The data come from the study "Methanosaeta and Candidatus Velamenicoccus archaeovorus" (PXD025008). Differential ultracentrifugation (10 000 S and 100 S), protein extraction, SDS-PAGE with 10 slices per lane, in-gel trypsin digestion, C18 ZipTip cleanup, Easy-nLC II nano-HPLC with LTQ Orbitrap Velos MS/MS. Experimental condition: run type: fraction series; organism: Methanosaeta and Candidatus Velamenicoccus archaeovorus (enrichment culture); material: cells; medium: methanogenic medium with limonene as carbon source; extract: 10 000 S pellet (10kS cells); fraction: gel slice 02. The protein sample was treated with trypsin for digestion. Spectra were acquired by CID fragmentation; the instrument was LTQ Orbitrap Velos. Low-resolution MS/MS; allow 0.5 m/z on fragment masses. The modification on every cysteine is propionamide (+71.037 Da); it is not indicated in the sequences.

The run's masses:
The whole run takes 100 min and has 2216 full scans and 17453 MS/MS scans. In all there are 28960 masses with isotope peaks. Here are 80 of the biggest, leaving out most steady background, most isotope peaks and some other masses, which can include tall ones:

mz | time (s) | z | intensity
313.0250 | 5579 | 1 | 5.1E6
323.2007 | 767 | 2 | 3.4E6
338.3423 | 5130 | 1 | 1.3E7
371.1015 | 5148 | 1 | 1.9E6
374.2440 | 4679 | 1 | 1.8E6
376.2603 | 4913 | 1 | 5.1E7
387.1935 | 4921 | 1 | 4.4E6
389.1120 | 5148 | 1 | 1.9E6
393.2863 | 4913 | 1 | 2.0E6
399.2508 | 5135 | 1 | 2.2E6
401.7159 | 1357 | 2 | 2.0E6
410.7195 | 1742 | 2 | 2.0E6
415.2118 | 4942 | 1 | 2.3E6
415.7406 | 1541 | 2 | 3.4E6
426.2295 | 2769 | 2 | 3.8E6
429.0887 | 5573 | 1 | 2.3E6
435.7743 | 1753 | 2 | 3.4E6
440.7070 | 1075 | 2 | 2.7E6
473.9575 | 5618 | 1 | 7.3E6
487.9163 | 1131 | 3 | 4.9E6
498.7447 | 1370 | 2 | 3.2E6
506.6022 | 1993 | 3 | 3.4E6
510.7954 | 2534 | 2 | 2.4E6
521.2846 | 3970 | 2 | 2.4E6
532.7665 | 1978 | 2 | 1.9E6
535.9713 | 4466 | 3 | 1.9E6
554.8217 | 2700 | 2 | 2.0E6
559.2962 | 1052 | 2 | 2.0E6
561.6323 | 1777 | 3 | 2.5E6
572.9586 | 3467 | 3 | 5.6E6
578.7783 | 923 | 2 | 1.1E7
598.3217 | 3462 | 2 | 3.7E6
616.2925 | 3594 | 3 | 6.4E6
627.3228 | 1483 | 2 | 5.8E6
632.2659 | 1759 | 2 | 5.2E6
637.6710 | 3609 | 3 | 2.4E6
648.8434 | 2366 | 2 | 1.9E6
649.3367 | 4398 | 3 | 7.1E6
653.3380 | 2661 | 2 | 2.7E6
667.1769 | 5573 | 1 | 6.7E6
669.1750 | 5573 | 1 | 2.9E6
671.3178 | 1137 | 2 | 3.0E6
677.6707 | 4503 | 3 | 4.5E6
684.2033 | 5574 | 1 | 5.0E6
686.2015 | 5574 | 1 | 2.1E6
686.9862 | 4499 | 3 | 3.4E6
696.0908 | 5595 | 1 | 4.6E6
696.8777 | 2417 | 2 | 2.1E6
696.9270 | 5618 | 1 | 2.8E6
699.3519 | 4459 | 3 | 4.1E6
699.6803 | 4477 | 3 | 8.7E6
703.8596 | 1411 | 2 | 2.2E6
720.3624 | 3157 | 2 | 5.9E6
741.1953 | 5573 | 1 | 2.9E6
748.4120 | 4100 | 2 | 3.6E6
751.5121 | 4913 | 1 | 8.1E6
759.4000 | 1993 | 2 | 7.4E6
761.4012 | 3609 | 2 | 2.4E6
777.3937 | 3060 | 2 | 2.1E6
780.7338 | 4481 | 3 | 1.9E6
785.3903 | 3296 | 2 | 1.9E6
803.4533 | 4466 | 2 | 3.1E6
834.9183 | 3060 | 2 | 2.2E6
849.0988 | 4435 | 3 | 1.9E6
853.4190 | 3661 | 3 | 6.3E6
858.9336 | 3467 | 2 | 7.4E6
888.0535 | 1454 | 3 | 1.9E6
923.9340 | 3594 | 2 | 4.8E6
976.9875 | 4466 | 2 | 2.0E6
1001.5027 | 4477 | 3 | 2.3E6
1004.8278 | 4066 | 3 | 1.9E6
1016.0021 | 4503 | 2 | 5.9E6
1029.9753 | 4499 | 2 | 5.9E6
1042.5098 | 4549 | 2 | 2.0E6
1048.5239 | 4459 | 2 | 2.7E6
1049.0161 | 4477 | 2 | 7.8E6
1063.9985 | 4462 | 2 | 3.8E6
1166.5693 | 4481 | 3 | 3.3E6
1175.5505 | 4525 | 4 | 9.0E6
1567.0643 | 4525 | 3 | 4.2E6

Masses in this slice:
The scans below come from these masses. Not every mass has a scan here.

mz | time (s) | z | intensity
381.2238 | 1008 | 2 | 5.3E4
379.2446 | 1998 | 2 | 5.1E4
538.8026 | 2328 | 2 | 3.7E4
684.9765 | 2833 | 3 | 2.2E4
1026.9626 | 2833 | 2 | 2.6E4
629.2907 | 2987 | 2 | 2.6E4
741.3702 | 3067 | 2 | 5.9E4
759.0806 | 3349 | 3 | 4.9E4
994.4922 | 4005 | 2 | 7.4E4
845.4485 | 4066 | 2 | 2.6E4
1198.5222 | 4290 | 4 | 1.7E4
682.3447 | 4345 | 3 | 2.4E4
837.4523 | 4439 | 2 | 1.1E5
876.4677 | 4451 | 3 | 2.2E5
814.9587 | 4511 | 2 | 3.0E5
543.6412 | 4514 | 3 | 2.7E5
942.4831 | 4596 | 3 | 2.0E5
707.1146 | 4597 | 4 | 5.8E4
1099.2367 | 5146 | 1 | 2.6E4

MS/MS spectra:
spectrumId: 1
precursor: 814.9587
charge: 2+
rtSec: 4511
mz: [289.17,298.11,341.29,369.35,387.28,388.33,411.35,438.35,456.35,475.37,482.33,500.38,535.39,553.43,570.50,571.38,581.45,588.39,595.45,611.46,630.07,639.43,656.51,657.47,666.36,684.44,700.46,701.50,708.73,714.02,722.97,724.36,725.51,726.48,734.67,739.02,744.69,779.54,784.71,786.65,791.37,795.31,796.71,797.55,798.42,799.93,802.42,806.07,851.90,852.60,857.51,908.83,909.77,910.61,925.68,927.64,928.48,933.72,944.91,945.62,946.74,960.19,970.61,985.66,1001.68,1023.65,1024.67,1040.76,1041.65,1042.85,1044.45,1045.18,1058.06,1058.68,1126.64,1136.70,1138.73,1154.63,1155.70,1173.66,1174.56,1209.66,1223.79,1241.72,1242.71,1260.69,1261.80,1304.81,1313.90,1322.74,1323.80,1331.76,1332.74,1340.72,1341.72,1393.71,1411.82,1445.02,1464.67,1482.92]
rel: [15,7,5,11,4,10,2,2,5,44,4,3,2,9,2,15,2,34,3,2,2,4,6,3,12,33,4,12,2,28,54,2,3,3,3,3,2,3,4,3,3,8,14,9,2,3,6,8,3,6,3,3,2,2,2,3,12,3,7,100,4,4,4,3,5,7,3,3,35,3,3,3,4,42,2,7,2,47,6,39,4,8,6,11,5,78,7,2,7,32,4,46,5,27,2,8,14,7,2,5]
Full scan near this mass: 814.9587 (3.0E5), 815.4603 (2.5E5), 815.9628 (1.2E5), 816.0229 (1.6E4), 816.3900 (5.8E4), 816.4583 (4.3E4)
Fragment ions: 289.17 = y3+ +AAK; 388.33 = y4+ +V; 475.37 = y5+ +S; 588.39 = y6+ +L; 701.50 = y7+ +I; 945.62 = y9+ +ED; 1058.68 = y10+ +I; 1173.66 = y11+ +D; 1260.69 = y12+ +S; 1331.76 = y13+ +A; 722.97 = y14++ +L; 779.54 = y15++ +L; 369.35 = b4+; 456.35 = b5+ +S; 571.38 = b6+ +D; 684.44 = b7+ +I; 928.48 = b9+ +ED; 1041.65 = b10+ +I; 1154.63 = b11+ +L; 1241.72 = b12+ +S; 1340.72 = b13+ +V; 1411.82 = b14+ +A; 1482.92 = b15+ +A; 570.50 = y6-H2O+; 927.64 = y9-H2O+; 714.02 = y14-H2O++; 438.35 = b5-H2O+; 553.43 = b6-H2O+; 1023.65 = b10-H2O+; 1136.70 = b11-H2O+; 1223.79 = b12-H2O+; 1322.74 = b13-H2O+; 341.29 = a4+; 656.51 = a7+; 666.36 = b7-H2O+ or y13++; 806.07 = precursor-H2O++; 946.74 = y9+ iso1; 1024.67 = b10-H2O+ iso1; 1174.56 = y11+ iso1; 1261.80 = y12+ iso1; 1323.80 = b13-H2O+ iso1; 1332.74 = y13+ iso1; 1341.72 = b13+ iso1
Suggested sequence: ALLASDIEDILSVAAK
Certainty: 99%
Runners-up: n/a

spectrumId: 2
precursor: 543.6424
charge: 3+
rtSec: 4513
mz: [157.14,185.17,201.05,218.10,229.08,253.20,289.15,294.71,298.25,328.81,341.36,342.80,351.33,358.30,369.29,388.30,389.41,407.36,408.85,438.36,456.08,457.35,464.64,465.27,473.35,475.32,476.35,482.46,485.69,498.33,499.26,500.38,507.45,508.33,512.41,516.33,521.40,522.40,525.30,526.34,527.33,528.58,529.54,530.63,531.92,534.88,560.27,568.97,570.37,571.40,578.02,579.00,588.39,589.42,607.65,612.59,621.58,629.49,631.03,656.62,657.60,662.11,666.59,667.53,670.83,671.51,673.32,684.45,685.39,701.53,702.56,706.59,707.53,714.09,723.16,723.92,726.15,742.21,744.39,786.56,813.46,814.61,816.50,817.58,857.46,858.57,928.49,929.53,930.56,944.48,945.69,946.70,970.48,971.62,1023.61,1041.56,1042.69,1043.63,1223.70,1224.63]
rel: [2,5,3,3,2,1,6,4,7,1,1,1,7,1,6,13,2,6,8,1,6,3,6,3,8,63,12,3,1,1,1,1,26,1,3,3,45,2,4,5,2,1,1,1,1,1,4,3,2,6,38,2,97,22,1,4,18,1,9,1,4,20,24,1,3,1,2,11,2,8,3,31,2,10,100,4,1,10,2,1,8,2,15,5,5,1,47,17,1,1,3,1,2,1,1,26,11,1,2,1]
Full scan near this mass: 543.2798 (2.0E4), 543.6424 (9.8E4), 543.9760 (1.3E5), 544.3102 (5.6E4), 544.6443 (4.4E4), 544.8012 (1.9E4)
The same neutral mass as scan 1, in a different charge state and at about the same time. Recurring here: scan 1's b10+, y3+, y4+, y5+, y6+, y7+, y9+ and y14++.
Fragment ions: 218.10 = y2+ +AK; 289.15 = y3+ +A; 388.30 = y4+ +V; 475.32 = y5+ +S; 588.39 = y6+ +L; 294.71 = y6++; 701.53 = y7+ +I; 816.50 = y8+ +D; 408.85 = y8++; 945.69 = y9+ +E; 473.35 = y9++; 631.03 = y12++ +SDI; 666.59 = y13++ +A; 723.16 = y14++ +L; 185.17 = b2+ +AL; 298.25 = b3+ +L; 369.29 = b4+ +A; 684.45 = b7+ +SDI; 813.46 = b8+ +E; 407.36 = b8++; 928.49 = b9+ +D; 1041.56 = b10+ +I; 521.40 = b10++; 578.02 = b11++ +L; 621.58 = b12++ +S; 670.83 = b13++ +V; 706.59 = b14++ +A; 742.21 = b15++ +A; 457.35 = y5-H2O+; 570.37 = y6-H2O+; 714.09 = y14-H2O++; 512.41 = b10-H2O++; 568.97 = b11-H2O++; 662.11 = b13-H2O++; 157.14 = a2+; 389.41 = y4+ iso1; 476.35 = y5+ iso1; 589.42 = y6+ iso1; 685.39 = b7+ iso1; 702.56 = y7+ iso1; 814.61 = b8+ iso1; 817.58 = y8+ iso1; 929.53 = b9+ iso1; 946.70 = y9+ iso1; 1042.69 = b10+ iso1
Suggested sequence: ALLASDIEDILSVAAK
Certainty: 99%
Runners-up: n/a

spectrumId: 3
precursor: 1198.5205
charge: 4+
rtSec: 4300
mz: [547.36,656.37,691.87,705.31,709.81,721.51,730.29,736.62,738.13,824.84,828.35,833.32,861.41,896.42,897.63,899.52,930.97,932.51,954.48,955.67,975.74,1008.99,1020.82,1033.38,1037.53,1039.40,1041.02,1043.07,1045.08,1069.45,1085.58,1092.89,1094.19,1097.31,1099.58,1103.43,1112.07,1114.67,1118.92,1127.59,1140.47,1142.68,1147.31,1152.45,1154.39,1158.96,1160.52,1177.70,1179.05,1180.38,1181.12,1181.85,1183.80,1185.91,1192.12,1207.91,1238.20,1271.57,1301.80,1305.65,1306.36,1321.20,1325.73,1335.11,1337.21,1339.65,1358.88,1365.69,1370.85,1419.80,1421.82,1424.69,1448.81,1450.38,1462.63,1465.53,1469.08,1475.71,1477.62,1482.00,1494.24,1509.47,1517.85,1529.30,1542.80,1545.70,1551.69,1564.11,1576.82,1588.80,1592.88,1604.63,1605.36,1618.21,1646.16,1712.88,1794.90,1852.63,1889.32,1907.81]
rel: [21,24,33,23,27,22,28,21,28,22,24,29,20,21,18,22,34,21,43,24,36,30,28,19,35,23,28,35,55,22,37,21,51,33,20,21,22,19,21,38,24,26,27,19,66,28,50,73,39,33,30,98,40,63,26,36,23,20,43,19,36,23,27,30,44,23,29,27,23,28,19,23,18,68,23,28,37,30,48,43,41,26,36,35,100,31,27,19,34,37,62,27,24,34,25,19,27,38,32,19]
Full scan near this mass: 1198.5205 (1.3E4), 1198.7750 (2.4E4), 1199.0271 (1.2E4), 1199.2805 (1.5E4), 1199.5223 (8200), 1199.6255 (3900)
Fragment ions: -
Suggested sequence: not identified

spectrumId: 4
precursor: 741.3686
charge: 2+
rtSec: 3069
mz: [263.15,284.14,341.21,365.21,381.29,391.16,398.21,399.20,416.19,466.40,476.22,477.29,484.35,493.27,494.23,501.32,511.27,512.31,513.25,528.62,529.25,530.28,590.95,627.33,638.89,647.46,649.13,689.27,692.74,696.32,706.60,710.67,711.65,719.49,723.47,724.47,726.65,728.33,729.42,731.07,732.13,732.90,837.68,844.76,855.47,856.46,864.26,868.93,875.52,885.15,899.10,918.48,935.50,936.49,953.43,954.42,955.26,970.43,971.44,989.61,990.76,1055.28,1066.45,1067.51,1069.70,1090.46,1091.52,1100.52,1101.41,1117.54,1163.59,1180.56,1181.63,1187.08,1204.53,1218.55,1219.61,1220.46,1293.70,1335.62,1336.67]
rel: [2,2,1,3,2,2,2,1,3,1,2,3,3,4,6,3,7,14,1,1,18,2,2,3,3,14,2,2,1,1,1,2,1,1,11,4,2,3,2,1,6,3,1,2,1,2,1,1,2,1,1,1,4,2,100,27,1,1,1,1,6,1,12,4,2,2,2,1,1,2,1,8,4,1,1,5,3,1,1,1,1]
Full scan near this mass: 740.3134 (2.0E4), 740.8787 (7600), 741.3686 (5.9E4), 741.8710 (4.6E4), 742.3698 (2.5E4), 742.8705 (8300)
Fragment ions: 365.21 = y3+ +SMK; 627.33 = y5+ +DF; 728.33 = y6+ +T; 953.43 = y8+ +PQ; 477.29 = y8++; 1066.45 = y9+ +L; 1180.56 = y10+ +N; 647.46 = y11++ +L; 416.19 = b4+; 529.25 = b5+ +L; 1117.54 = b10+; 494.23 = y4-H2O+; 935.50 = y8-H2O+; 398.21 = b4-H2O+; 511.27 = b5-H2O+; 501.32 = a5+; 512.31 = b5-NH3+ or y4+; 530.28 = b5+ iso1; 729.42 = y6+ iso1; 954.42 = y8+ iso1; 1067.51 = y9+ iso1; 1181.63 = y10+ iso1
Suggested sequence: STLNLPQTDFSMK
Certainty: 99%
Runners-up: n/a

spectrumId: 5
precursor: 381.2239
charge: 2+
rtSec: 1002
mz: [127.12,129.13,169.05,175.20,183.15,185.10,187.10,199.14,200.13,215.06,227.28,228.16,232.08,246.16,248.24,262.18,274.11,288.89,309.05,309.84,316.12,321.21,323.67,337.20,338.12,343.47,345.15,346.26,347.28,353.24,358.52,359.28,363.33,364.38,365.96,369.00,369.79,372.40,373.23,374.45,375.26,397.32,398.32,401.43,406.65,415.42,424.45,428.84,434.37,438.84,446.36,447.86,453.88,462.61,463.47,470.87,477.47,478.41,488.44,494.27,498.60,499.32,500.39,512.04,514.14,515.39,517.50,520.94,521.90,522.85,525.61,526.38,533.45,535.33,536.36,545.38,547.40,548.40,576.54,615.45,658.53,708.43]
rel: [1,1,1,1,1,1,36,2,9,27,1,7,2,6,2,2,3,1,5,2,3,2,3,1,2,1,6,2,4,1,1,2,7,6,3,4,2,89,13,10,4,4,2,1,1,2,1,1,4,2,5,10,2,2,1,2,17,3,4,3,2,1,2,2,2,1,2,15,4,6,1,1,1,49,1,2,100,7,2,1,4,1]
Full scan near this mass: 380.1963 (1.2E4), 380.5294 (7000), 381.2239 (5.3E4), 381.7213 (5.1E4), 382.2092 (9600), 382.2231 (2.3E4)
Fragment ions: 347.28 = y3+ +VTK; 446.36 = y4+ +V; 547.40 = y5+ +T; 215.06 = b2+ +DV; 316.12 = b3+ +T; 397.32 = b4-H2O+; 187.10 = a2+; 372.40 = precursor-H2O++; 548.40 = y5+ iso1
Suggested sequence: DVTVVTK
Certainty: 70%
Runners-up: n/a

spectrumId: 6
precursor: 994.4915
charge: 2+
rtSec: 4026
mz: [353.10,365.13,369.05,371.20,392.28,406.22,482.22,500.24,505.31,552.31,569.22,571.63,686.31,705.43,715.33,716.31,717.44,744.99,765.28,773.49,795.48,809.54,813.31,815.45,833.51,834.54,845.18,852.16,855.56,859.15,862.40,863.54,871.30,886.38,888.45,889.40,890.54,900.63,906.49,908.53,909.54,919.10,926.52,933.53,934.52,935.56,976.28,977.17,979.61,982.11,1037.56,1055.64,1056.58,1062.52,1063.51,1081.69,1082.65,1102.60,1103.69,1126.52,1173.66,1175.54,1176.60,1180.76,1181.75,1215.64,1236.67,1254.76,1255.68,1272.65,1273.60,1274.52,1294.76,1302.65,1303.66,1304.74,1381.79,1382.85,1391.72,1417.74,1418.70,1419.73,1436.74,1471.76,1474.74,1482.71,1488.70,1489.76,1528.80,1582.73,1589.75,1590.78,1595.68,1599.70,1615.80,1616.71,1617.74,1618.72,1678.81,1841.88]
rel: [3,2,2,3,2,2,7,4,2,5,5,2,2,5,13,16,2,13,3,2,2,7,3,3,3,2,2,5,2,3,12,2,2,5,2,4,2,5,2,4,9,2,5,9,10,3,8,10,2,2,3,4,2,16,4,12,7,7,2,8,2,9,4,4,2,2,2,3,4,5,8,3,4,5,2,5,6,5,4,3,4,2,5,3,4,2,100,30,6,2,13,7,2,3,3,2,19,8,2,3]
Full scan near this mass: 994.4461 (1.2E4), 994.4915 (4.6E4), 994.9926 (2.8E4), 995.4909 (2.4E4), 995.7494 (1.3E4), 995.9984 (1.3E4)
Fragment ions: 552.31 = y4+; 715.33 = y5+ +Y; 862.40 = y6+ +F; 933.53 = y7+ +A; 1062.52 = y8+ +E; 1175.54 = y9+ +I; 1304.74 = y10+ +E; 1391.72 = y11+ +S; 1488.70 = y12+ +P; 744.99 = y12++; 1617.74 = y13+ +E; 809.54 = y13++; 909.54 = y15++ +TV; 371.20 = b4+; 500.24 = b5+ +E; 813.31 = b8+ +PSE; 926.52 = b9+ +I; 1055.64 = b10+ +E; 1126.52 = b11+ +A; 1273.60 = b12+ +F; 1436.74 = b13+ +Y; 1678.81 = b15+ +NQ; 1841.88 = b16+ +Y; 1471.76 = y12-NH3+; 1599.70 = y13-H2O+; 482.22 = b5-H2O+; 795.48 = b8-H2O+; 908.53 = b9-H2O+; 1037.56 = b10-H2O+; 1255.68 = b12-H2O+; 1418.70 = b13-H2O+; 863.54 = y6+ iso1; 1056.58 = b10+ iso1; 1063.51 = y8+ iso1; 1176.60 = y9+ iso1; 1274.52 = b12+ iso1; 1419.73 = b13-H2O+ iso1; 1489.76 = y12+ iso1; 1618.72 = y13+ iso1
Suggested sequence: GITVEPSEIEAFYNQYK
Certainty: 90%
Runners-up: n/a

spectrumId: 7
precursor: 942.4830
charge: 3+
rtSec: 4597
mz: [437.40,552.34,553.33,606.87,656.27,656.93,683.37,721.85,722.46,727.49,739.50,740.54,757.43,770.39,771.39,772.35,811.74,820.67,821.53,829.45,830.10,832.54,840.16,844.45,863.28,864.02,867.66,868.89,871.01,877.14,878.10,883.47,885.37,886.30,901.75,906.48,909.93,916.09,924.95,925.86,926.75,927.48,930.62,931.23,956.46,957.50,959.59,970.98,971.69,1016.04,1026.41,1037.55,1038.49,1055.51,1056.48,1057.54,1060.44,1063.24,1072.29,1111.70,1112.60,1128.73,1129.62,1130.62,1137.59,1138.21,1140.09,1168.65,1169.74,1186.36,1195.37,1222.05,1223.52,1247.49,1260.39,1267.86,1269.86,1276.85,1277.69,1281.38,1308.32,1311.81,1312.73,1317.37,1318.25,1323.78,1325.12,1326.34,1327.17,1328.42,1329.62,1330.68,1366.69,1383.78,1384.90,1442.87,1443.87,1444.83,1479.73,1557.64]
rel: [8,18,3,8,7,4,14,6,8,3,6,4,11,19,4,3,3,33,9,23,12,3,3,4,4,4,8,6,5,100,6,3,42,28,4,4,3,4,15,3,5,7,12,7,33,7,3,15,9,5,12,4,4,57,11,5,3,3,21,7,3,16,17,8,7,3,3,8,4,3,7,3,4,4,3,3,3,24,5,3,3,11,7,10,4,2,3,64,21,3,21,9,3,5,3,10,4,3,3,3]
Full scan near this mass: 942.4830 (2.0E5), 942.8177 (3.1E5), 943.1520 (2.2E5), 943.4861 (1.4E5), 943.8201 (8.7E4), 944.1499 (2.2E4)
Fragment ions: 437.40 = y3+ +YVR; 552.34 = y4+ +D; 683.37 = y5+ +M; 770.39 = y6+ +S; 885.37 = y7+ +D; 956.46 = y8+ +A; 1055.51 = y9+ +V; 1168.65 = y10+ +I; 1383.78 = y12+ +NT; 757.43 = b8+; 844.45 = b9+ +S; 1129.62 = b12+ +TAI; 1329.62 = b14+ +TV; 1442.87 = b15+ +I; 829.45 = b17++ +NT; 970.98 = b20++ +IVA; 1072.29 = b22++ +DS; 1137.59 = b23++ +M; 1276.85 = b25++ +DY; 1326.34 = b26++ +V; 1037.55 = y9-H2O+; 1366.69 = y12-NH3+; 927.48 = b10-H2O+; 1311.81 = b14-H2O+; 820.67 = b17-H2O++; 877.14 = b18-H2O++; 1128.73 = b23-H2O++; 1317.37 = b26-H2O++; 553.33 = y4+ iso1; 771.39 = y6+ iso1; 957.50 = y8+ iso1; 1056.48 = y9+ iso1; 1130.62 = b12+ iso1; 1169.74 = y10+ iso1; 1330.68 = b14+ iso1; 1384.90 = y12+ iso1; 1443.87 = b15+ iso1
Suggested sequence: AVGSSQNISTAITVINTIVADSMDYVR
Certainty: 99%
Runners-up: n/a

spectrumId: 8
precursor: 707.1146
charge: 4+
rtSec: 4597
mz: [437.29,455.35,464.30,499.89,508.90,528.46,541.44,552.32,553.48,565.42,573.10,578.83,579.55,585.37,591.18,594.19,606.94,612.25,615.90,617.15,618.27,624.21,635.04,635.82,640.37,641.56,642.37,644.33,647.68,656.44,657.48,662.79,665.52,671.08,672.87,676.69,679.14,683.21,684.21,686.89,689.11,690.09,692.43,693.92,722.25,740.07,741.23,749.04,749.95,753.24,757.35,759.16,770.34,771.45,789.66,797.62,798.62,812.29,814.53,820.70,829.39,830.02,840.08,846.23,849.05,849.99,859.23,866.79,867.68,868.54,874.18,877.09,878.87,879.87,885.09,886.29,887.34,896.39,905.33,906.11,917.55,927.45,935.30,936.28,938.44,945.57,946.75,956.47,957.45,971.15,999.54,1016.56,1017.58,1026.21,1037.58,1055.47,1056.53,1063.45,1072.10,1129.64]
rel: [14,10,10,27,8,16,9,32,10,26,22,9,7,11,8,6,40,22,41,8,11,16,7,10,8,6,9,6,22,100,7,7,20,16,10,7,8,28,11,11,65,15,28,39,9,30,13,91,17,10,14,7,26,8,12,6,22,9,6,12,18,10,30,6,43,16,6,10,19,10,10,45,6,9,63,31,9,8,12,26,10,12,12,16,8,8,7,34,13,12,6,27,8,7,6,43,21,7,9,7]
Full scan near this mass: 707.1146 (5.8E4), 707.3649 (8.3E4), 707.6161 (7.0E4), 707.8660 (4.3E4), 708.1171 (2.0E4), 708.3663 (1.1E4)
The same neutral mass as scan 7, at another charge and at about the same time. The peaks in common include scan 7's b22++, y3+, y4+, y5+, y6+, y7+, y8+ and y9+.
Fragment ions: 437.29 = y3+ +YVR; 552.32 = y4+ +D; 683.21 = y5+ +M; 770.34 = y6+ +S; 885.09 = y7+ +D; 956.47 = y8+ +A; 1055.47 = y9+ +V; 749.04 = y13++; 798.62 = y14++ +V; 849.05 = y15++ +T; 644.33 = b7+; 757.35 = b8+ +I; 945.57 = b10+ +ST; 1016.56 = b11+ +A; 1129.64 = b12+ +I; 615.90 = b13++ +T; 665.52 = b14++ +V; 829.39 = b17++ +INT; 971.15 = b20++ +IVA; 1072.10 = b22++ +DS; 938.44 = y8-H2O+; 1037.58 = y9-H2O+; 927.45 = b10-H2O+; 999.54 = b11-NH3+; 606.94 = b13-H2O++; 656.44 = b14-H2O++; 877.09 = b18-H2O++; 553.48 = y4+ iso1; 684.21 = y5+ iso1; 771.45 = y6+ iso1; 957.45 = y8+ iso1; 1017.58 = b11+ iso1; 1056.53 = y9+ iso1
Suggested sequence: AVGSSQNISTAITVINTIVADSMDYVR
Certainty: 99%
Runners-up: n/a

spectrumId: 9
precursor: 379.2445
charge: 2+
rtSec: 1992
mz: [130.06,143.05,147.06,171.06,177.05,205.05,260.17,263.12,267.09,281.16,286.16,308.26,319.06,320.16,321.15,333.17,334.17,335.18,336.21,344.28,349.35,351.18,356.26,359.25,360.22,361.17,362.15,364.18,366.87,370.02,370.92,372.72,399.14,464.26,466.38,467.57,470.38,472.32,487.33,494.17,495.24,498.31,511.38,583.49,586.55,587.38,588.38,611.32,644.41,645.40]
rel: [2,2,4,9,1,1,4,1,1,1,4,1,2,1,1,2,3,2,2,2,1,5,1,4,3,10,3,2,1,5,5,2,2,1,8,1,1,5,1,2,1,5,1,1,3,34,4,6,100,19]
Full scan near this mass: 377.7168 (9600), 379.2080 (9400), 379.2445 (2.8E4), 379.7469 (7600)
Fragment ions: 147.06 = y1+ +K; 260.17 = y2+ +I; 359.25 = y3+ +V; 472.32 = y4+ +L; 587.38 = y5+ +D; 644.41 = y6+ +G; 171.06 = b2+ +IG; 286.16 = b3+ +D; 498.31 = b5+ +LV; 611.32 = b6+ +I; 588.38 = y5+ iso1; 645.40 = y6+ iso1
Suggested sequence: IGDLVIK
Certainty: 99%
Runners-up: n/a

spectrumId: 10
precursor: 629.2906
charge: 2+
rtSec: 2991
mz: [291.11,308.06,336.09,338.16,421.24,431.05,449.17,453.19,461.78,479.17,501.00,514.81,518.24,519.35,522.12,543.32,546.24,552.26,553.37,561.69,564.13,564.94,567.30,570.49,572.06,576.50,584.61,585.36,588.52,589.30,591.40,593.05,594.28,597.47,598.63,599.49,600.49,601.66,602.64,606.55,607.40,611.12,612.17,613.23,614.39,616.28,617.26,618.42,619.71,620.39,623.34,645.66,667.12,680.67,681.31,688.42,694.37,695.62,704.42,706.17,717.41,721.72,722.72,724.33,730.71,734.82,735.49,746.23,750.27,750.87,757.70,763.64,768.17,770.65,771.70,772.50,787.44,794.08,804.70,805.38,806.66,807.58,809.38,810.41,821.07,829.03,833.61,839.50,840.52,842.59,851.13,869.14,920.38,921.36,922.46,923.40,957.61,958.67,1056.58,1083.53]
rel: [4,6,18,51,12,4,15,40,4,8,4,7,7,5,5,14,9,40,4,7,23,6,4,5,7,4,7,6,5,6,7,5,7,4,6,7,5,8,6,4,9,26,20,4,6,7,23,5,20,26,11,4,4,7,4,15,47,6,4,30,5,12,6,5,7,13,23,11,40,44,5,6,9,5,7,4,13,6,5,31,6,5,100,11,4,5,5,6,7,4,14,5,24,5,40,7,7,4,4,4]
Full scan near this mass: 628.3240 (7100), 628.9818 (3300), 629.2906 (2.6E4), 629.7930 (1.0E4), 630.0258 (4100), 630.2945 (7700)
Fragment ions: 338.16 = y2+ +YR; 453.19 = y3+ +D; 552.26 = y4+ +V; 623.34 = y5+ +A; 694.37 = y6+ +A; 809.38 = y7+ +D; 922.46 = y8+ +L; 543.32 = y9++ +Y; 336.09 = b3+ +N(deam)GY; 449.17 = b4+ +L; 564.13 = b5+ +D; 706.17 = b7+ +AA; 805.38 = b8+ +V; 920.38 = b9+ +D; 1083.53 = b10+ +Y; 546.24 = b5-H2O+; 617.26 = b6-H2O+; 787.44 = b8-H2O+; 308.06 = a3+; 421.24 = a4+; 620.39 = precursor-H2O++; 553.37 = y4+ iso1; 564.94 = b5+ iso1; 618.42 = b6-H2O+ iso1; 810.41 = y7+ iso1; 921.36 = b9+ iso1; 923.40 = y8+ iso1
Suggested sequence: N(deam)GYLDAAVDYR
Certainty: 99%
Runners-up: n/a

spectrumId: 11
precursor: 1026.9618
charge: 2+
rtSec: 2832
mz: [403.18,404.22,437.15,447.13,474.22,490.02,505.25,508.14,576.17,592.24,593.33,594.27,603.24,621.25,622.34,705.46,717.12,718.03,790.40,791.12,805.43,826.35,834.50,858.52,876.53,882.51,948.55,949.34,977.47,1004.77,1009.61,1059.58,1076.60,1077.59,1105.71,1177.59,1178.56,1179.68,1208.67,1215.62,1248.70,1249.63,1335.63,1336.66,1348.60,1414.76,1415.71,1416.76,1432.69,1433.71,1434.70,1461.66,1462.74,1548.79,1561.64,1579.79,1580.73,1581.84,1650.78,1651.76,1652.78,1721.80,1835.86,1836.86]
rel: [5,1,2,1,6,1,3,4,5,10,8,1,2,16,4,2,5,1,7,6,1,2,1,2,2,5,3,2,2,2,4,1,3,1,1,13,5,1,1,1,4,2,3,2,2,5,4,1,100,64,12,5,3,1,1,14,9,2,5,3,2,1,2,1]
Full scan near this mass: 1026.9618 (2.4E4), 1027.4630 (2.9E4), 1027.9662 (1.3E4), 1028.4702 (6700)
Fragment ions: 505.25 = y5+; 592.24 = y6+ +S; 705.46 = y7+ +I; 948.55 = y9+ +NE; 1076.60 = y10+ +Q; 1177.59 = y11+ +T; 1248.70 = y12+ +A; 1335.63 = y13+ +S; 1432.69 = y14+ +P; 717.12 = y14++; 1579.79 = y15+ +F; 790.40 = y15++; 1650.78 = y16+ +A; 882.51 = y17++ +I; 403.18 = b3+ +CDI; 474.22 = b4+ +A; 621.25 = b5+ +F; 876.53 = b8+ +PSA; 977.47 = b9+ +T; 1348.60 = b12+ +QNE; 1461.66 = b13+ +I; 1414.76 = y14-H2O+; 603.24 = b5-H2O+; 858.52 = b8-H2O+; 404.22 = b3+ iso1; 622.34 = b5+ iso1; 1077.59 = y10+ iso1; 1178.56 = y11+ iso1; 1249.63 = y12+ iso1; 1336.66 = y13+ iso1; 1433.71 = y14+ iso1; 1462.74 = b13+ iso1; 1580.73 = y15+ iso1; 1651.76 = y16+ iso1
Suggested sequence: CDIAFPSATQNEISGDDAK
Certainty: 99%
Runners-up: n/a

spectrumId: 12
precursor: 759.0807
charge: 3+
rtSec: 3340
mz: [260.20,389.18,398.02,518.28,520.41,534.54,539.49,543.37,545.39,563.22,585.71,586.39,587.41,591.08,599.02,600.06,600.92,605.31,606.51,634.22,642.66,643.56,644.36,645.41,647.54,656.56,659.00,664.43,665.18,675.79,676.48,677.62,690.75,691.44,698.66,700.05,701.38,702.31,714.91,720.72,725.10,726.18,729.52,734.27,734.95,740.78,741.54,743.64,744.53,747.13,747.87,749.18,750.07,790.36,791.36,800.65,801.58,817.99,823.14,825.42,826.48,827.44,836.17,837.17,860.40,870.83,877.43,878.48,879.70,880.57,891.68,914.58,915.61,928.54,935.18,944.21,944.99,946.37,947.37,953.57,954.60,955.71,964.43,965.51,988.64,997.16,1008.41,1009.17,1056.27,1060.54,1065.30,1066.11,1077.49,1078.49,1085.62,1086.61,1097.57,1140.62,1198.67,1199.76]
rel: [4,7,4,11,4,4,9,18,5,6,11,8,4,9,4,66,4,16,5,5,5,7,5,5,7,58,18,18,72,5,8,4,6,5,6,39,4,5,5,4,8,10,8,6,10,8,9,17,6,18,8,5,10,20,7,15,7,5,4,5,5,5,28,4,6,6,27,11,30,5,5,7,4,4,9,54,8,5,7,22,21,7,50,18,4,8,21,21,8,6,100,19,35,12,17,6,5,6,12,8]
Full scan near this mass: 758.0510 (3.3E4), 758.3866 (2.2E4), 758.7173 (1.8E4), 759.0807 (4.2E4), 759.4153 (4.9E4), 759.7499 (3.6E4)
Fragment ions: 260.20 = y2+ +LK; 389.18 = y3+ +E; 518.28 = y4+ +E; 605.31 = y5+ +S; 676.48 = y6+ +A; 790.36 = y7+ +N; 877.43 = y8+ +S; 964.43 = y9+ +S; 1077.49 = y10+ +I; 539.49 = y10++; 914.58 = b8+; 1085.62 = b11+ +GGG; 543.37 = b11++; 1198.67 = b12+ +I; 600.06 = b12++; 656.56 = b13++ +I; 700.05 = b14++ +S; 743.64 = b15++ +S; 800.65 = b16++ +N; 836.17 = b17++ +A; 879.70 = b18++ +S; 944.21 = b19++ +E; 1008.41 = b20++ +E; 1065.30 = b21++ +L; 860.40 = y8-NH3+; 1060.54 = y10-NH3+; 953.57 = b9-H2O+; 591.08 = b12-H2O++; 935.18 = b19-H2O++; 1056.27 = b21-H2O++; 606.51 = y5+ iso1; 677.62 = y6+ iso1; 791.36 = y7+ iso1; 878.48 = y8+ iso1; 915.61 = b8+ iso1; 965.51 = y9+ iso1; 1078.49 = y10+ iso1; 1086.61 = b11+ iso1; 1199.76 = b12+ iso1
Suggested sequence: ASRPILYIGGGIISSNASEELK
Certainty: 99%
Runners-up: n/a

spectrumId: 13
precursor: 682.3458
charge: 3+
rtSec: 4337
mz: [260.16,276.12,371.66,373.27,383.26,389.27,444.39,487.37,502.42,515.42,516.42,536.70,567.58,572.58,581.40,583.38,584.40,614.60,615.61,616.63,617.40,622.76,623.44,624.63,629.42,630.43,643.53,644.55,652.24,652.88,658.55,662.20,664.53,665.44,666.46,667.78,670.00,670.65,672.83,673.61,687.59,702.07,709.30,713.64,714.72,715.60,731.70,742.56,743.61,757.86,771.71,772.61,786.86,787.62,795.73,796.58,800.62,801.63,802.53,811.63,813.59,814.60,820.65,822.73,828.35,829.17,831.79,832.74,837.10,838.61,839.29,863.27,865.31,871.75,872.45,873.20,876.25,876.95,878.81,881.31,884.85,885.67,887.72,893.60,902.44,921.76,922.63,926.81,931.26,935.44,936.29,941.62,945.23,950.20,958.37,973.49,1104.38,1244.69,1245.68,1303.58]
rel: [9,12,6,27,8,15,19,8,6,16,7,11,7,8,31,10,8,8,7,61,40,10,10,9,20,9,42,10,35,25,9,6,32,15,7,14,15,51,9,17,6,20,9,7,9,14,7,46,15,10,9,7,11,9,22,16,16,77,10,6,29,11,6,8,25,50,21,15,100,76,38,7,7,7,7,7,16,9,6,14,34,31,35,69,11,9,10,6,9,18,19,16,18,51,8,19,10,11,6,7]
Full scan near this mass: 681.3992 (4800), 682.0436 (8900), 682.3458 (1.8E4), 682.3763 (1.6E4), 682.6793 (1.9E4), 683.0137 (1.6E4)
Fragment ions: 260.16 = y2+ +IK; 373.27 = y3+ +I; 444.39 = y4+ +A; 515.42 = y5+ +A; 643.53 = y6+ +Q; 742.56 = y7+ +V; 813.59 = y8+ +A; 941.62 = y10+ +GA; 709.30 = y14++; 839.29 = y16++ +ME; 887.72 = y17++ +P; 945.23 = y18++ +D; 629.42 = b6+; 902.44 = b8+ +CV; 973.49 = b9+ +A; 581.40 = b11++ +MG; 616.63 = b12++ +A; 1303.58 = b13+ +A; 652.24 = b13++; 702.07 = b14++ +V; 801.63 = b16++ +QA; 837.10 = b17++ +A; 893.60 = b18++ +I; 950.20 = b19++ +I; 516.42 = y5+ iso1; 630.43 = b6+ iso1; 644.55 = y6+ iso1; 743.61 = y7+ iso1; 814.60 = y8+ iso1
Suggested sequence: GVDPMECVAMGAAVQAAIIK
Certainty: 99%
Runners-up: n/a

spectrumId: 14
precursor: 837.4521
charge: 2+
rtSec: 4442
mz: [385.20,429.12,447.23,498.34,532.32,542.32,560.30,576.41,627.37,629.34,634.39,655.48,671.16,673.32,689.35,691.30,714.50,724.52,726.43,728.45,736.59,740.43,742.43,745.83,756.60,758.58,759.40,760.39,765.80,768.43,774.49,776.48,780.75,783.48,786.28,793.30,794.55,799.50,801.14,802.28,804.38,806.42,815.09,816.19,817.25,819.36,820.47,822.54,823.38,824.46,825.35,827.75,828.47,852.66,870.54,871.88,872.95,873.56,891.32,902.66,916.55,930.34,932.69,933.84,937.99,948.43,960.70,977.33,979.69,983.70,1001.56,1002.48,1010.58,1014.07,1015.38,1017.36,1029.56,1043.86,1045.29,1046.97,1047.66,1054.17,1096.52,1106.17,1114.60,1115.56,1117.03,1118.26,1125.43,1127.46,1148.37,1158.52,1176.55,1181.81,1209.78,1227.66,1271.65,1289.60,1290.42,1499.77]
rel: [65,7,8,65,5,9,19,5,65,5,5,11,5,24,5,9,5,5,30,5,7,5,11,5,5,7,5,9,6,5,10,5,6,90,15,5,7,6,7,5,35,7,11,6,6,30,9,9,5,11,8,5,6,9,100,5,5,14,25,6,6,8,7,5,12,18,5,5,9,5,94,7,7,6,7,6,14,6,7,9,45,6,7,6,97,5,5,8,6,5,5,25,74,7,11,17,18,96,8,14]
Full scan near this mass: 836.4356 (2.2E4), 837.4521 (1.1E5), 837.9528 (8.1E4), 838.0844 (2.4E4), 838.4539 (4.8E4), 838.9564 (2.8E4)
Fragment ions: 385.20 = y3+ +PIR; 498.34 = y4+ +L; 627.37 = y5+ +E; 726.43 = y6+ +V; 783.48 = y7+ +G; 870.54 = y8+ +S; 1001.56 = y9+ +M; 1114.60 = y10+ +L; 1227.66 = y11+ +I; 447.23 = b4+; 560.30 = b5+ +I; 673.32 = b6+ +L; 804.38 = b7+ +M; 891.32 = b8+ +S; 948.43 = b9+ +G; 1047.66 = b10+ +V; 1176.55 = b11+ +E; 1289.60 = b12+ +L; 1499.77 = b14+ +PI; 1096.52 = y10-H2O+; 1209.78 = y11-H2O+; 429.12 = b4-H2O+; 542.32 = b5-H2O+; 786.28 = b7-H2O+; 930.34 = b9-H2O+; 1029.56 = b10-H2O+; 1158.52 = b11-H2O+; 1271.65 = b12-H2O+; 532.32 = a5+; 828.47 = precursor-H2O++; 1002.48 = y9+ iso1; 1115.56 = y10+ iso1; 1290.42 = b12+ iso1
Suggested sequence: LDSMILMSGVELPIR
Certainty: 99%
Runners-up: n/a

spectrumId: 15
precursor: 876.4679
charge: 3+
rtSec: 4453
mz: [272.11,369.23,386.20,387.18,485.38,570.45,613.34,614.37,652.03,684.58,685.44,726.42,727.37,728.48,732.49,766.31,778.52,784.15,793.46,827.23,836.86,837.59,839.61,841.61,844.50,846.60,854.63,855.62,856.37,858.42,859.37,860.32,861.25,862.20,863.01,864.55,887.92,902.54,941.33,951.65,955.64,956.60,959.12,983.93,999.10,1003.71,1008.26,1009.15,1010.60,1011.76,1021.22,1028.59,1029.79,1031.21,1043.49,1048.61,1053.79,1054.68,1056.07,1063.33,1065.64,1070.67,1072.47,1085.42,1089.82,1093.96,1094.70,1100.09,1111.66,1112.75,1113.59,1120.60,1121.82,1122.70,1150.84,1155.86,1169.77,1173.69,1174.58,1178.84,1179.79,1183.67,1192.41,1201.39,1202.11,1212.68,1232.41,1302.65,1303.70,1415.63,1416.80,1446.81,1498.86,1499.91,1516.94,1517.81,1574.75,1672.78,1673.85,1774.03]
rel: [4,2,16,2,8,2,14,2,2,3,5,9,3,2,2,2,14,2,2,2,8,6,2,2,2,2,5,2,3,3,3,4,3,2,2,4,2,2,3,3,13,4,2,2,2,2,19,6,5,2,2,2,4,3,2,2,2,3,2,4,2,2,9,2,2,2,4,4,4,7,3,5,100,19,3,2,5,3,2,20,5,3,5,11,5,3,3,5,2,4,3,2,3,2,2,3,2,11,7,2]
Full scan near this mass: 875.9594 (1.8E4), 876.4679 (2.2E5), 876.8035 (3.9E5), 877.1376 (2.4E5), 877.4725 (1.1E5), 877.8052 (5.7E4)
Fragment ions: 272.11 = y2+ +PR; 386.20 = y3+ +N; 485.38 = y4+ +V; 613.34 = y5+ +Q; 726.42 = y6+ +L; 854.63 = y7+ +Q; 955.64 = y8+ +T; 1054.68 = y9+ +V; 1111.66 = y10+ +G; 1212.68 = y11+ +T; 1029.79 = y18++; 1150.84 = y20++ +IE; 1201.39 = y21++ +T; 570.45 = b5+; 685.44 = b6+ +D; 1010.60 = b9+ +PVE; 1173.69 = b10+ +Y; 1302.65 = b11+ +E; 1516.94 = b13+ +LT; 1672.78 = b15+ +GV; 1774.03 = b16+ +T; 951.65 = b17++ +Q; 1008.26 = b18++ +L; 1072.47 = b19++ +Q; 1121.82 = b20++ +V; 1178.84 = b21++ +N; 369.23 = y3-NH3+; 778.52 = b14-H2O++; 999.10 = b18-H2O++; 387.18 = y3+ iso1; 614.37 = y5+ iso1; 727.37 = y6+ iso1; 855.62 = y7+ iso1; 956.60 = y8+ iso1; 1011.76 = b9+ iso1; 1174.58 = b10+ iso1; 1303.70 = b11+ iso1; 1517.81 = b13+ iso1; 1673.85 = b15+ iso1
Suggested sequence: IITIEDPVEYELTGVTQLQVNPR
Certainty: 99%
Runners-up: n/a

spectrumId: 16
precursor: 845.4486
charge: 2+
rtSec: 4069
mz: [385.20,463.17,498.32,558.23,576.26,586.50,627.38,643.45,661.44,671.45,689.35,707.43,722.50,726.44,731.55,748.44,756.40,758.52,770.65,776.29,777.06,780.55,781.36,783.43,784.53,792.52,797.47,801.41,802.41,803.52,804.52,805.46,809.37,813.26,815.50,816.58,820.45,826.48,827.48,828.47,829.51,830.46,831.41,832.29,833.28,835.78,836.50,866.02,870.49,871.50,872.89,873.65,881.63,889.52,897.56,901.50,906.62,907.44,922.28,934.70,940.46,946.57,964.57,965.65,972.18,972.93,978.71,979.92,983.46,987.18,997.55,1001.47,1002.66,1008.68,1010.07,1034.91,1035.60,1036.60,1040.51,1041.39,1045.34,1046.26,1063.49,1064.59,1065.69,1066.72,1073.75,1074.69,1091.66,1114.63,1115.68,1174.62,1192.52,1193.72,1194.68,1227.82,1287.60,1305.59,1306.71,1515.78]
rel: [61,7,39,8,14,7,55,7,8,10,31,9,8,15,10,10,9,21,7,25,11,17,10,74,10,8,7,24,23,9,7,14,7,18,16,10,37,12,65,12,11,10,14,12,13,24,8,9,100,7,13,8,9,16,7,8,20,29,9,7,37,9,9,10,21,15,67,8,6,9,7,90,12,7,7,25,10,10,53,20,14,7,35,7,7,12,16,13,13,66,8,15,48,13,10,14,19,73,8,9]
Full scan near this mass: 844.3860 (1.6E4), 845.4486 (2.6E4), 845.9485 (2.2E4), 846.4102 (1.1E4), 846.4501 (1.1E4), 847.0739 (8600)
Compared with scan 14, this peptide measures about 15.99 Da heavier. Shared peaks include scan 14's y4+, y5+, y6+, y7+, y8+, y9+, y10+ and y11+. Moved by the same mass: that scan's b4+ to 463.17, b5+ to 576.26, b6+ to 689.35, b7+ to 820.45, b8+ to 907.44.
Fragment ions: 385.20 = y3+ +PIR; 498.32 = y4+ +L; 627.38 = y5+ +E; 726.44 = y6+ +V; 783.43 = y7+ +G; 870.49 = y8+ +S; 1001.47 = y9+ +M; 1114.63 = y10+ +L; 1227.82 = y11+ +I; 731.55 = y13++ +SM(ox); 463.17 = b4+; 576.26 = b5+ +I; 689.35 = b6+ +L; 820.45 = b7+ +M; 907.44 = b8+ +S; 964.57 = b9+ +G; 1063.49 = b10+ +V; 1192.52 = b11+ +E; 1305.59 = b12+ +L; 1515.78 = b14+ +PI; 983.46 = y9-H2O+; 558.23 = b5-H2O+; 1174.62 = b11-H2O+; 1287.60 = b12-H2O+; 661.44 = a6+; 836.50 = precursor-H2O++; 784.53 = y7+ iso1; 871.50 = y8+ iso1; 1002.66 = y9+ iso1; 1064.59 = b10+ iso1; 1115.68 = y10+ iso1; 1193.72 = b11+ iso1; 1306.71 = b12+ iso1
Suggested sequence: LDSM(ox)ILMSGVELPIR
Certainty: 99%
Runners-up: n/a

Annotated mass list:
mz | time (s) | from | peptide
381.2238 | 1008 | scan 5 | DVTVVTK (uncertain)
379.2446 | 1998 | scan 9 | IGDLVIK
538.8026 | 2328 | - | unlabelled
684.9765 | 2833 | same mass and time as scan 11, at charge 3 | CDIAFPSATQNEISGDDAK
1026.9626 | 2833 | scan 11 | CDIAFPSATQNEISGDDAK
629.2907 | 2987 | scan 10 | N(deam)GYLDAAVDYR
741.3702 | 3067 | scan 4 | STLNLPQTDFSMK
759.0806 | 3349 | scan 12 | ASRPILYIGGGIISSNASEELK
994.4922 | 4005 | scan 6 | GITVEPSEIEAFYNQYK
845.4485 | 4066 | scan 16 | LDSM(ox)ILMSGVELPIR
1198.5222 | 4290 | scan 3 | unlabelled
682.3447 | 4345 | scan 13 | GVDPMECVAMGAAVQAAIIK
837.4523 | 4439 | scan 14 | LDSMILMSGVELPIR
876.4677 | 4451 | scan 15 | IITIEDPVEYELTGVTQLQVNPR
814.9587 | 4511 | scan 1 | ALLASDIEDILSVAAK
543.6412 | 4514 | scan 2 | ALLASDIEDILSVAAK
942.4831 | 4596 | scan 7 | AVGSSQNISTAITVINTIVADSMDYVR
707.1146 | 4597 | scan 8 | AVGSSQNISTAITVINTIVADSMDYVR
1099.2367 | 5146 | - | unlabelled